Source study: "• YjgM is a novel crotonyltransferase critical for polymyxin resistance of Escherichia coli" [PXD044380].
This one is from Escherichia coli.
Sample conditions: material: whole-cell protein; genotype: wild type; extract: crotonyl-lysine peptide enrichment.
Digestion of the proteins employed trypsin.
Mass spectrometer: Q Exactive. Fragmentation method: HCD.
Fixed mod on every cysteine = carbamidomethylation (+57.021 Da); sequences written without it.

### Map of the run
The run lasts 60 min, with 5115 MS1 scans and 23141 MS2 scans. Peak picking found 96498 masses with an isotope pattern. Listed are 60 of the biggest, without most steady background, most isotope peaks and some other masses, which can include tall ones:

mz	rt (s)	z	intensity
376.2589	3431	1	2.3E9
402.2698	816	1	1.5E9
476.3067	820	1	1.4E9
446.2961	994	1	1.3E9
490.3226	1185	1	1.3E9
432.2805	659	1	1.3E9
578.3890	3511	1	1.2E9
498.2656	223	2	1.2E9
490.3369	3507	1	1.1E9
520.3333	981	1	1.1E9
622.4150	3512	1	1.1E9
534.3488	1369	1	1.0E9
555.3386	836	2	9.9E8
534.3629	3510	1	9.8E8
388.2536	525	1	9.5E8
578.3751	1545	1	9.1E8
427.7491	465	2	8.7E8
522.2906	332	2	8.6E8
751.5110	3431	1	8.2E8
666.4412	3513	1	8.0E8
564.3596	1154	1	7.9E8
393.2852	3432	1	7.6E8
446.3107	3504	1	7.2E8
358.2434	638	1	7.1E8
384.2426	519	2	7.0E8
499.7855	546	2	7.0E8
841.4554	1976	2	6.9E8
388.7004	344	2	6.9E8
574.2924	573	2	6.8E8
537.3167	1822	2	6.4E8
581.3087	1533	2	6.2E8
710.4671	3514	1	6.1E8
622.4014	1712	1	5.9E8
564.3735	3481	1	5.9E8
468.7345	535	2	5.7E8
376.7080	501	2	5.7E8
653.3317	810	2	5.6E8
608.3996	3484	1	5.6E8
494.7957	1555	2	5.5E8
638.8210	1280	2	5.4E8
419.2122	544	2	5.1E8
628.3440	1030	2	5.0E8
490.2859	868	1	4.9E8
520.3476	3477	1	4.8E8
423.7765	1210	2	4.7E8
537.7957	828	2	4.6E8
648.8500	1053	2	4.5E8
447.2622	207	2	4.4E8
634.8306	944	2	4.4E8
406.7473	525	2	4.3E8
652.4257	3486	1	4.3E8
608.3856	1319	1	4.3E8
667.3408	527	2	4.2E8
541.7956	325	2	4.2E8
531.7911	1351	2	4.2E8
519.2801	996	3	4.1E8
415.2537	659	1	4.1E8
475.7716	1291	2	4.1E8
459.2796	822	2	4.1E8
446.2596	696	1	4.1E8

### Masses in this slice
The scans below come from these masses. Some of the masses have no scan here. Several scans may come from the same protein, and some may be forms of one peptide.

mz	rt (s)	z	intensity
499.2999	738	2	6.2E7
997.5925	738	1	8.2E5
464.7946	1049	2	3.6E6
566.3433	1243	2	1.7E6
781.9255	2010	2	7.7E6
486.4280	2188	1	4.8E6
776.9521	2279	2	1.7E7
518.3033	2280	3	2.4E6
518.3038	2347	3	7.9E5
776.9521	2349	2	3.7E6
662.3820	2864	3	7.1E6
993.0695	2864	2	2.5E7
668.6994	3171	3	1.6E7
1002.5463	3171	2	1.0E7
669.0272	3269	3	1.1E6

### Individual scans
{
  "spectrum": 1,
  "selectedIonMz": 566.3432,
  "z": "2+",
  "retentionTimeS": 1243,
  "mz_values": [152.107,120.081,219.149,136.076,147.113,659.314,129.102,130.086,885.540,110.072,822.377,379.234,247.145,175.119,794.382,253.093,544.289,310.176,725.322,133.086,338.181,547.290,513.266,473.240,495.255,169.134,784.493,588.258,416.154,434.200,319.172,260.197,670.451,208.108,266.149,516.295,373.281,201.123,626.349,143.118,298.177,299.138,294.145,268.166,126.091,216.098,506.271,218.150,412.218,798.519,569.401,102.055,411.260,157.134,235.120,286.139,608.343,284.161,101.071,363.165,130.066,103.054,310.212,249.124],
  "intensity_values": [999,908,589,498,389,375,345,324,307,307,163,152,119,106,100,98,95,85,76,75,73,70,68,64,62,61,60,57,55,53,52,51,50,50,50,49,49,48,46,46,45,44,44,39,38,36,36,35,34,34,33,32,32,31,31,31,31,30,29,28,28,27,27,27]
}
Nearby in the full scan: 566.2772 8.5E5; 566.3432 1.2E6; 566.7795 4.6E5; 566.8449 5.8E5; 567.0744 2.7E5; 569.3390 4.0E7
First choice: FVTNTK[Crotonyl]ILK, probability 90%
Source protein: Enolase (eno, P0A6Q1)
What each peak is:
- 120.081: imm. F
- 219.149: a2
- 147.113: y1
- 129.102: y1-H2O
- 130.086: y1-NH3
- 885.540: y7
- 247.145: b2
- 513.266: internal-TNTK[Crotonyl]
- 784.493: y6
- 260.197: y2
- 670.451: y5
- 373.281: y3
- 412.218: internal-NTK[Crotonyl]
- 569.401: y4
- 411.260: internal-TK[Crotonyl]I

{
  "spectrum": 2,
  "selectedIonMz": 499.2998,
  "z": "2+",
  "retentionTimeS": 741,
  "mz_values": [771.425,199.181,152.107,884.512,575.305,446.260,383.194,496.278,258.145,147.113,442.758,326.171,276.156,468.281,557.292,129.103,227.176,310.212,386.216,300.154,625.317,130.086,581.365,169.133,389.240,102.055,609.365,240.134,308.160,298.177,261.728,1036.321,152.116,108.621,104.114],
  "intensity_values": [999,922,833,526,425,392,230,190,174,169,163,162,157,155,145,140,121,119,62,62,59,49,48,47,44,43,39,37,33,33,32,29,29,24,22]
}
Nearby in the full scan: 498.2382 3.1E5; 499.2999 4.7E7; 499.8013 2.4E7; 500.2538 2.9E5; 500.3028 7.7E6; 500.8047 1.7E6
First choice: ILK[Crotonyl]EGIEK, probability 99%
Source protein: Enolase (eno, P0A6Q1)
What each peak is:
- 771.425: y6
- 199.181: a2
- 884.512: y7
- 575.305: y5
- 446.260: y4
- 383.194: internal-K[Crotonyl]EG
- 496.278: internal-LK[Crotonyl]EG
- 258.145: y2-H2O
- 147.113: y1
- 442.758: y7++
- 326.171: internal-K[Crotonyl]E
- 276.156: y2
- 557.292: y5-H2O
- 129.103: y1-H2O
- 227.176: b2
- 310.212: internal-LK[Crotonyl]
- 386.216: y6++
- 300.154: internal-EGI
- 130.086: y1-NH3
- 581.365: a5
- 389.240: y3
- 102.055: imm. E
- 609.365: b5
- 308.160: internal-K[Crotonyl]E-H2O
- 298.177: internal-K[Crotonyl]E-CO

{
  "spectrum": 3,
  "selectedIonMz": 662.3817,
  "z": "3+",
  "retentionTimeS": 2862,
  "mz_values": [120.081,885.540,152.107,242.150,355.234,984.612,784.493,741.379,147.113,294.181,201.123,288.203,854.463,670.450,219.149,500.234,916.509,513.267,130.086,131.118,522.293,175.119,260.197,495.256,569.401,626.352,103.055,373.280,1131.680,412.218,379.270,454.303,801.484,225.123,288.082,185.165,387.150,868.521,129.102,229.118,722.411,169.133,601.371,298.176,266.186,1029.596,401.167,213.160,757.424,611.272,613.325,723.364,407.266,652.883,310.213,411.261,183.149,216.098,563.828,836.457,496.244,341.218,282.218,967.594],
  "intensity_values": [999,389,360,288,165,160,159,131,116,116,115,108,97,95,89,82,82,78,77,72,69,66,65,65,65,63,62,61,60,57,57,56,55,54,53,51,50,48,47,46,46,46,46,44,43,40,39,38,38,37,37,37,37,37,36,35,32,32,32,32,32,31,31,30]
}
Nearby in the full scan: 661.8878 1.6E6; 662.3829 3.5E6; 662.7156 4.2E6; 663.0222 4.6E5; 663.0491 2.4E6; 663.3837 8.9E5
Against scan 1, the neutral mass is about 853.45 Da heavier. The peaks in common include scan 1's y1, y2, y3, y4, y5, y6 and y7.
First choice: IQLVGDDLFVTNTK[Crotonyl]ILK, probability 99%
Source protein: Enolase (eno, P0A6Q1)
What each peak is:
- 120.081: imm. F
- 885.540: y7
- 242.150: b2
- 355.234: b3
- 984.612: y8
- 784.493: y6
- 741.379: b7
- 147.113: y1
- 201.123: internal-VT
- 854.463: b8
- 670.450: y5
- 513.267: internal-TNTK[Crotonyl]
- 130.086: y1-NH3
- 260.197: y2
- 569.401: y4
- 626.352: b6
- 373.280: y3
- 1131.680: y9
- 412.218: internal-NTK[Crotonyl]
- 454.303: b4
- 225.123: b2-NH3
- 288.082: internal-GDD
- 185.165: internal-LV-CO
- 387.150: internal-VGDD
- 868.521: y7-NH3
- 129.102: y1-H2O
- 229.118: internal-DL
- 298.176: internal-TK[Crotonyl]
- 401.167: internal-GDDL
- 213.160: internal-LV
- 757.424: y13-H2O++
- 723.364: b7-H2O
- 310.213: internal-K[Crotonyl]I
- 411.261: internal-TK[Crotonyl]I
- 216.098: internal-TN
- 836.457: b8-H2O
- 341.218: internal-QLV
- 282.218: internal-K[Crotonyl]I-CO

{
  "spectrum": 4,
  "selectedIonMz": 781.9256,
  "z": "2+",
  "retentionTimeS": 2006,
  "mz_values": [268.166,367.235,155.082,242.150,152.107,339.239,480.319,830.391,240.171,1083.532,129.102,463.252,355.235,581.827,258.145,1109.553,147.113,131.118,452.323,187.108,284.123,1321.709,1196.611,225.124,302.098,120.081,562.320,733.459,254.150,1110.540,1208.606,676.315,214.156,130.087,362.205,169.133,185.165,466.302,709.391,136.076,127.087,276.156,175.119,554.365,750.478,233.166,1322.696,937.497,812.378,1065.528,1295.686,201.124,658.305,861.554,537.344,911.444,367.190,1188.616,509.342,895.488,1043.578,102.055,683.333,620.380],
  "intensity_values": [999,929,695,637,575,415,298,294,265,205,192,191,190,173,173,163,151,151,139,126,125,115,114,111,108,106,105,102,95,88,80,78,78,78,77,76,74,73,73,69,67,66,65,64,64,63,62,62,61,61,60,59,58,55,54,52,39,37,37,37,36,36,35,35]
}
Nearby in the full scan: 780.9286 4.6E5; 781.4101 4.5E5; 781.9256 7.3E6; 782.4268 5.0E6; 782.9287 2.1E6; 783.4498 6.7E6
Relative to scan 3, the neutral mass is about 422.29 Da lighter. Shared peaks include that scan's b2, b3 and y1. Shifted by that mass: that scan's y6 to 362.205 (y3 here), y7 to 463.252 (y4 here), y8 to 562.320 (y5 here), y9 to 709.391 (y6 here).
First choice: IQLVGDDLFVTNTK, probability 99%
Source protein: Enolase (eno, P0A6Q1)
What each peak is:
- 242.150: b2
- 129.102: y1-H2O
- 463.252: y4
- 355.235: b3
- 1109.553: y10
- 147.113: y1
- 1321.709: y12
- 225.124: b2-NH3
- 120.081: imm. F
- 562.320: y5
- 1208.606: y11
- 214.156: a2
- 130.087: y1-NH3
- 362.205: y3
- 709.391: y6
- 937.497: y8

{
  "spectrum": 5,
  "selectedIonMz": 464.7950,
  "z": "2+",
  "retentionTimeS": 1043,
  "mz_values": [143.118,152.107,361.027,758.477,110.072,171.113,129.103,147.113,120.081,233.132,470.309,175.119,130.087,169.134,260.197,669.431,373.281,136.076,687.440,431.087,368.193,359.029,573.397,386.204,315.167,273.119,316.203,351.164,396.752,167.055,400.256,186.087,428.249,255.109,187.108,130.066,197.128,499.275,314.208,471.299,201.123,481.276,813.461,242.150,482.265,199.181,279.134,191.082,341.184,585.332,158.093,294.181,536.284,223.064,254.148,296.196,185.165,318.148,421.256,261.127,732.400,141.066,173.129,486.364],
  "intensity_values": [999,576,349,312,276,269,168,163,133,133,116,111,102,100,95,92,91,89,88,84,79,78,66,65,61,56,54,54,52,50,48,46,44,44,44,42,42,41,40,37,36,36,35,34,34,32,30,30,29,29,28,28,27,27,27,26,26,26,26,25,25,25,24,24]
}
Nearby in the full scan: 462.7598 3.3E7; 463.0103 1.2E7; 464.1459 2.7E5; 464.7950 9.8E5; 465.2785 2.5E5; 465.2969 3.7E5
First choice: GIANSILIK, probability 99%
Source protein: Enolase (eno, P0A6Q1)
What each peak is:
- 143.118: a2
- 758.477: y7
- 171.113: b2
- 129.103: y1-H2O
- 147.113: y1
- 130.087: y1-NH3
- 260.197: y2
- 669.431: y6-H2O
- 373.281: y3
- 687.440: y6
- 573.397: y5
- 386.204: internal-IANS
- 315.167: internal-NSI
- 273.119: internal-ANS
- 428.249: internal-NSIL
- 255.109: internal-ANS-H2O
- 314.208: internal-SIL
- 242.150: b3
- 296.196: internal-SIL-H2O
- 486.364: y4

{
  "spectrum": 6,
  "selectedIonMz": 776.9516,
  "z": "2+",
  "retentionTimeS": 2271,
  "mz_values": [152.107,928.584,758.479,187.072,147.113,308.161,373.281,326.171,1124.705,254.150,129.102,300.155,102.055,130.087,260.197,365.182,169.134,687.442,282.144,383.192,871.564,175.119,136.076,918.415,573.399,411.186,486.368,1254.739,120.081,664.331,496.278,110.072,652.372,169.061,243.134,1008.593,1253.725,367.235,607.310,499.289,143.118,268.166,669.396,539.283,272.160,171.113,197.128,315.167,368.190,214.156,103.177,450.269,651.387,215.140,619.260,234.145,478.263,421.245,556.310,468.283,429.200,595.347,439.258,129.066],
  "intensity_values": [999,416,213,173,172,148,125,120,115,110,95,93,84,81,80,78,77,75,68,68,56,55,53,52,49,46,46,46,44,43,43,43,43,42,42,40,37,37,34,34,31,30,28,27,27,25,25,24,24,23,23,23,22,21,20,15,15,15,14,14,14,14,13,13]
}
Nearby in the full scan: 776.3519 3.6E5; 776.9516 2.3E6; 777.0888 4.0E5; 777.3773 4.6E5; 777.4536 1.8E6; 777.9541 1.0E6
Compared with scan 5, the neutral mass is about 624.31 Da heavier. Recurring here: scan 5's y1, y2, y3, y4, y5, y6 and y7.
First choice: EGIEK[Crotonyl]GIANSILIK, probability 99%
Source protein: Enolase (eno, P0A6Q1)
What each peak is:
- 928.584: y9
- 758.479: y7
- 187.072: b2
- 147.113: y1
- 308.161: internal-EK[Crotonyl]-H2O
- 373.281: y3
- 326.171: internal-EK[Crotonyl]
- 1124.705: y10
- 254.150: internal-K[Crotonyl]G
- 129.102: y1-H2O
- 300.155: b3
- 102.055: a1
- 130.087: y1-NH3
- 260.197: y2
- 365.182: internal-EK[Crotonyl]G-H2O
- 687.442: y6
- 282.144: b3-H2O
- 383.192: internal-EK[Crotonyl]G
- 871.564: y8
- 573.399: y5
- 411.186: b4-H2O
- 486.368: y4
- 664.331: b6-H2O
- 496.278: internal-GIEK[Crotonyl]
- 169.061: b2-H2O
- 243.134: internal-IE
- 367.235: internal-K[Crotonyl]GI
- 607.310: b5-H2O
- 143.118: internal-GI-CO
- 272.160: a3
- 171.113: internal-GI
- 315.167: internal-NSI
- 215.140: internal-IE-CO
- 421.245: internal-IEK[Crotonyl]-H2O
- 429.200: b4
- 439.258: internal-IEK[Crotonyl]

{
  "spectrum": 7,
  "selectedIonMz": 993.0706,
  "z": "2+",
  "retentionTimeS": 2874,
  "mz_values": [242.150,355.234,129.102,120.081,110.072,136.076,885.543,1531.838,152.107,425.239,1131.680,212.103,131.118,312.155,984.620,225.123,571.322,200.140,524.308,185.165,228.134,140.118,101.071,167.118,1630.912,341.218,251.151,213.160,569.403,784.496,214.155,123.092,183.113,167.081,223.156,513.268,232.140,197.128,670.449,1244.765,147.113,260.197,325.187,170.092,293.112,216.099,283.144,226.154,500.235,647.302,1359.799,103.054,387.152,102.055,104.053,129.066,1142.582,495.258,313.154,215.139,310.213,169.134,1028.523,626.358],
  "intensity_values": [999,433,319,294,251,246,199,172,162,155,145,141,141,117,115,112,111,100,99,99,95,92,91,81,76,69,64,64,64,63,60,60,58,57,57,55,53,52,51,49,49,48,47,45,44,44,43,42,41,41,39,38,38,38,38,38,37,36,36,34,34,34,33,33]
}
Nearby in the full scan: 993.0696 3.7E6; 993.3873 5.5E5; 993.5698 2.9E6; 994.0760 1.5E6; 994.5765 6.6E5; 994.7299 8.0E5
Same neutral mass as scan 3, at another charge and at about the same time. Recurring here: that scan's y1, y2, y4, y5, y6, y7, y8 and y9.
First choice: IQLVGDDLFVTNTK[Crotonyl]ILK, probability 99%
Source protein: Enolase (eno, P0A6Q1)
What each peak is:
- 242.150: b2
- 355.234: b3
- 129.102: y1-H2O
- 120.081: imm. F
- 885.543: y7
- 1531.838: y13
- 1131.680: y9
- 984.620: y8
- 225.123: b2-NH3
- 185.165: internal-LV-CO
- 101.071: imm. Q
- 1630.912: y14
- 341.218: internal-QLV
- 213.160: internal-LV
- 569.403: y4
- 784.496: y6
- 214.155: a2
- 513.268: internal-TNTK[Crotonyl]
- 670.449: y5
- 1244.765: y10
- 147.113: y1
- 260.197: y2
- 216.099: internal-TN
- 1359.799: y11
- 387.152: internal-VGDD
- 310.213: internal-K[Crotonyl]I
- 626.358: b6

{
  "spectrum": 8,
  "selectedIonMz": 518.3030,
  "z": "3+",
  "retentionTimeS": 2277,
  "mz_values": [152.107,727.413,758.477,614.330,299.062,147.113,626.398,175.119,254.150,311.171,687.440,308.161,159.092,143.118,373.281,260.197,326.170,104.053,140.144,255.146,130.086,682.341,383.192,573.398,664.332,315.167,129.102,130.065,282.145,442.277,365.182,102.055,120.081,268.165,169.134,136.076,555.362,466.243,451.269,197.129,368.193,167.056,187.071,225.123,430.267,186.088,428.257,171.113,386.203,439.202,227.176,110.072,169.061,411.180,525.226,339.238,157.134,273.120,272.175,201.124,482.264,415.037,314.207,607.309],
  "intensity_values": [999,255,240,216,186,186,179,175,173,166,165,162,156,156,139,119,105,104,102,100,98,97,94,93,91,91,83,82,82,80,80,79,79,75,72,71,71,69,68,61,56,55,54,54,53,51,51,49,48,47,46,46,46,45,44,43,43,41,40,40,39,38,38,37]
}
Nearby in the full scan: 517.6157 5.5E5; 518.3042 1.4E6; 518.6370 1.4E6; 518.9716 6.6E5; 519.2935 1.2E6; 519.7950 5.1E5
The same neutral mass as scan 6, in a different charge state and at about the same time. Recurring here: scan 6's b2, y1, y2, y3, y5, y6 and y7.
First choice: EGIEK[Crotonyl]GIANSILIK, probability 99%
Source protein: Enolase (eno, P0A6Q1)
What each peak is:
- 758.477: y7
- 147.113: y1
- 687.440: y6
- 373.281: y3
- 260.197: y2
- 130.086: y1-NH3
- 682.341: b6
- 383.192: internal-EK[Crotonyl]G
- 573.398: y5
- 664.332: b6-H2O
- 315.167: internal-NSI
- 129.102: y1-H2O
- 282.145: b3-H2O
- 365.182: internal-EK[Crotonyl]G-H2O
- 102.055: a1
- 187.071: b2
- 386.203: internal-IANS
- 169.061: b2-H2O
- 273.120: internal-ANS
- 314.207: internal-SIL
- 607.309: b5-H2O

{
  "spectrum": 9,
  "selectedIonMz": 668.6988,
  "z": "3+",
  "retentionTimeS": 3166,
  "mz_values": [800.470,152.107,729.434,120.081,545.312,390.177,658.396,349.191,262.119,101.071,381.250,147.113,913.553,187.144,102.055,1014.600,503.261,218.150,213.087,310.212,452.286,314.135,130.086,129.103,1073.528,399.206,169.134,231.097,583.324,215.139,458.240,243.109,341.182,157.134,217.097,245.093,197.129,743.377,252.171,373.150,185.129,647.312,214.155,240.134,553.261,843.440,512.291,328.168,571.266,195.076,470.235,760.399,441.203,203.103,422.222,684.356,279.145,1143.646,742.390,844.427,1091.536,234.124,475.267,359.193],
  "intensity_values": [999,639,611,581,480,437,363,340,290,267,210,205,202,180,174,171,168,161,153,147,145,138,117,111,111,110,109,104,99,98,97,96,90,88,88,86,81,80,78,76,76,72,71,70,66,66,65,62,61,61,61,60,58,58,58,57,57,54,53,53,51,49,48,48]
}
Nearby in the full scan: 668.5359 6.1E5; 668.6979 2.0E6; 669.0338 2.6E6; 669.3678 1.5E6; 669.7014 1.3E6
First choice: FNQIGSLTETLAAIK[Crotonyl]MAK, probability 99%
Source protein: Enolase (eno, P0A6Q1)
What each peak is:
- 800.470: y7
- 729.434: y6
- 120.081: imm. F
- 545.312: y4
- 390.177: b3
- 658.396: y5
- 349.191: y3
- 262.119: b2
- 101.071: imm. Q
- 381.250: internal-AIK[Crotonyl]
- 147.113: y1
- 913.553: y8
- 187.144: internal-LT-CO
- 102.055: imm. E
- 1014.600: y9
- 503.261: b4
- 218.150: y2
- 213.087: internal-TE-H2O
- 310.212: internal-IK[Crotonyl]
- 452.286: internal-AAIK[Crotonyl]
- 130.086: y1-NH3
- 129.103: y1-H2O
- 1073.528: b10-H2O
- 399.206: internal-K[Crotonyl]MA
- 231.097: internal-TE
- 215.139: internal-LT
- 243.109: internal-NQ
- 157.134: internal-LA-CO
- 245.093: b2-NH3
- 197.129: internal-LT-H2O
- 743.377: b7-NH3
- 373.150: b3-NH3
- 185.129: internal-LA
- 647.312: b6
- 843.440: b8-H2O
- 512.291: internal-AIK[Crotonyl]M
- 328.168: internal-K[Crotonyl]M
- 760.399: b7
- 203.103: internal-TE-CO
- 1143.646: y10
- 742.390: b7-H2O
- 844.427: b8-NH3
- 1091.536: b10
- 234.124: a2
- 475.267: a4
- 359.193: internal-GSLT

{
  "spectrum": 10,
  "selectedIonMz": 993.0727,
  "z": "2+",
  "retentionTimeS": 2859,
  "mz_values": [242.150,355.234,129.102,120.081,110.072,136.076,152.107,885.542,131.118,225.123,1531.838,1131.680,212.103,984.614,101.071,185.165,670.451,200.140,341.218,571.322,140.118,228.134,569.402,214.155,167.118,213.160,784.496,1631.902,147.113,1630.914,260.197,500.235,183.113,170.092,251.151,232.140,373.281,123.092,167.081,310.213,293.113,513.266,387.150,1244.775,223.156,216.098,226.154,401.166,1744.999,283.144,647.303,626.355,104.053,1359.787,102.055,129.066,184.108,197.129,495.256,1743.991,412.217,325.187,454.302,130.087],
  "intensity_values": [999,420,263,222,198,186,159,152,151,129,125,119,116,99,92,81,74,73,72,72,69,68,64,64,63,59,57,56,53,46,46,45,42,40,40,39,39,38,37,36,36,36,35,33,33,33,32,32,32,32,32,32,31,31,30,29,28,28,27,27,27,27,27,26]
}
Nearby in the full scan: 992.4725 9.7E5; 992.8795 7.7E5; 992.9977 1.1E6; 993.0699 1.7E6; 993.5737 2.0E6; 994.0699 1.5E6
Same precursor as scan 7 and at about the same time. Shared peaks include scan 7's y5, y6, y7, y8, y9, y11, y13 and y14.
First choice: IQLVGDDLFVTNTK[Crotonyl]ILK, probability 99%
Source protein: Enolase (eno, P0A6Q1)
What each peak is:
- 242.150: b2
- 355.234: b3
- 129.102: y1-H2O
- 120.081: imm. F
- 885.542: y7
- 225.123: b2-NH3
- 1531.838: y13
- 1131.680: y9
- 984.614: y8
- 101.071: imm. Q
- 185.165: internal-LV-CO
- 670.451: y5
- 341.218: internal-QLV
- 569.402: y4
- 214.155: a2
- 213.160: internal-LV
- 784.496: y6
- 147.113: y1
- 1630.914: y14
- 260.197: y2
- 373.281: y3
- 310.213: internal-K[Crotonyl]I
- 513.266: internal-TNTK[Crotonyl]
- 387.150: internal-VGDD
- 216.098: internal-TN
- 401.166: internal-GDDL
- 1744.999: y15 iso1
- 626.355: b6
- 1359.787: y11
- 1743.991: y15
- 412.217: internal-NTK[Crotonyl]
- 454.302: b4
- 130.087: y1-NH3

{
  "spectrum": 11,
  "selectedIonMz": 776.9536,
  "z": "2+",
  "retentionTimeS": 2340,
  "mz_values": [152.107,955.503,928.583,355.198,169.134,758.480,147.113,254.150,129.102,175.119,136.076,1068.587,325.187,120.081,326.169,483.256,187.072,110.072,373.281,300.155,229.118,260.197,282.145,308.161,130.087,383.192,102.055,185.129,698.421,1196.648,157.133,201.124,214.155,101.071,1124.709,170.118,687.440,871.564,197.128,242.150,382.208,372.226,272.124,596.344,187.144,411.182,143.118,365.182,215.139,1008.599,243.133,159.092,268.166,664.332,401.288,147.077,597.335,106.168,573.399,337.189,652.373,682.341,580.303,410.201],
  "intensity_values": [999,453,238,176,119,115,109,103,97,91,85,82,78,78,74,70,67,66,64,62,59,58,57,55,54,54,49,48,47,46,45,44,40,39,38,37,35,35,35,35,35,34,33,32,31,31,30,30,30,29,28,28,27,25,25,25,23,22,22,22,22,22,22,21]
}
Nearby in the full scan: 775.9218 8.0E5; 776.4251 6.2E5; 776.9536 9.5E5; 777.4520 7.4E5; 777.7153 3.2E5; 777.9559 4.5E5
The same precursor as scan 6. Shared peaks include that scan's y2, y3, y5, y6, y7, y8, y9 and y10.
First choice: EGIEK[Crotonyl]GIANSILIK, probability 99%
Source protein: Enolase (eno, P0A6Q1)
What each peak is:
- 928.583: y9
- 758.480: y7
- 147.113: y1
- 129.102: y1-H2O
- 187.072: b2
- 373.281: y3
- 300.155: b3
- 260.197: y2
- 282.145: b3-H2O
- 130.087: y1-NH3
- 383.192: internal-EK[Crotonyl]G
- 102.055: a1
- 1124.709: y10
- 687.440: y6
- 871.564: y8
- 242.150: internal-GIA
- 365.182: internal-EK[Crotonyl]G-H2O
- 664.332: b6-H2O
- 573.399: y5
- 682.341: b6

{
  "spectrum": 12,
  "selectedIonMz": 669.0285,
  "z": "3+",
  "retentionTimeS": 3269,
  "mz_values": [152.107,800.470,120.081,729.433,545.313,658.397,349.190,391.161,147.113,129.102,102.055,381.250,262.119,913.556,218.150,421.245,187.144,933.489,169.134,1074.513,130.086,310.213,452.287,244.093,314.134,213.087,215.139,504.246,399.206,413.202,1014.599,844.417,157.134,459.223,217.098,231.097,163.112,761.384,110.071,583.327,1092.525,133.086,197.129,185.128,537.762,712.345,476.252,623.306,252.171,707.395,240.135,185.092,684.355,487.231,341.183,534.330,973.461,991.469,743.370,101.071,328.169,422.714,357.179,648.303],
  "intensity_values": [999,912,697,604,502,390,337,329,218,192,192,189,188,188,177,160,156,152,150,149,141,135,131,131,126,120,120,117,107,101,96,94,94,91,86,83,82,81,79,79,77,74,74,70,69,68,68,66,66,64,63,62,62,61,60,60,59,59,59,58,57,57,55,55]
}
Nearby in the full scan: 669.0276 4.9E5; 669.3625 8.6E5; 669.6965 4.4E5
Relative to scan 9, this peptide measures about 0.99 Da heavier. Shared peaks include that scan's y2, y3, y4, y5, y6, y7, y8 and y9. Shifted by that mass: scan 9's b3 to 391.161, b4 to 504.246, b6 to 648.303, b7 to 761.384, b10 to 1092.525.
First choice: FNQ[Deamidated]IGSLTETLAAIK[Crotonyl]MAK, probability 70%; FN[Deamidated]QIGSLTETLAAIK[Crotonyl]MAK, probability 20%
Source protein: Enolase (eno, P0A6Q1)
What each peak is, assuming the first:
- 800.470: y7
- 120.081: imm. F
- 729.433: y6
- 545.313: y4
- 658.397: y5
- 349.190: y3
- 391.161: b3
- 147.113: y1
- 129.102: y1-H2O
- 102.055: imm. E
- 381.250: internal-AIK[Crotonyl]
- 262.119: b2
- 913.556: y8
- 218.150: y2
- 187.144: internal-LT-CO
- 1074.513: b10-H2O
- 130.086: y1-NH3
- 310.213: internal-IK[Crotonyl]
- 452.287: internal-AAIK[Crotonyl]
- 244.093: internal-NQ[Deamidated]
- 213.087: internal-TE-H2O
- 215.139: internal-LT
- 504.246: b4
- 399.206: internal-K[Crotonyl]MA
- 1014.599: y9
- 844.417: b8-H2O
- 157.134: internal-LA-CO
- 231.097: internal-TE
- 761.384: b7
- 1092.525: b10
- 197.129: internal-LT-H2O
- 185.128: internal-LA
- 476.252: a4
- 973.461: b9-H2O
- 991.469: b9
- 743.370: b7-H2O
- 328.169: internal-K[Crotonyl]M
- 357.179: internal-NQ[Deamidated]I
- 648.303: b6

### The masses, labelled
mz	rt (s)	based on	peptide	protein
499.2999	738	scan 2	ILK[Crotonyl]EGIEK	eno
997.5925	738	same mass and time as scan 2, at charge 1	ILK[Crotonyl]EGIEK	eno
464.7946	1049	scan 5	GIANSILIK	eno
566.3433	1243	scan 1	FVTNTK[Crotonyl]ILK	eno
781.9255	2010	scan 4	IQLVGDDLFVTNTK	eno
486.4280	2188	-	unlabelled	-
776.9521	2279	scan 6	EGIEK[Crotonyl]GIANSILIK	eno
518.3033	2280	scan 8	EGIEK[Crotonyl]GIANSILIK	eno
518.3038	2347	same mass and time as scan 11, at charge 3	EGIEK[Crotonyl]GIANSILIK	eno
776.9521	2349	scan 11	EGIEK[Crotonyl]GIANSILIK	eno
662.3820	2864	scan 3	IQLVGDDLFVTNTK[Crotonyl]ILK	eno
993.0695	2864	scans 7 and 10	IQLVGDDLFVTNTK[Crotonyl]ILK	eno
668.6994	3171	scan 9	FNQIGSLTETLAAIK[Crotonyl]MAK	eno
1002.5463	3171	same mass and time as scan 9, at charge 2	FNQIGSLTETLAAIK[Crotonyl]MAK	eno
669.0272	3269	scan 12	FNQ[Deamidated]IGSLTETLAAIK[Crotonyl]MAK (uncertain)	eno

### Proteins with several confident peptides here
- Scans 1, 2, 3, 4, 5, 6, 7, 8, 9, 10, 11 and 12: 7 peptides of Enolase (eno, P0A6Q1). These scans cover residues 312-360 of its 432 residues.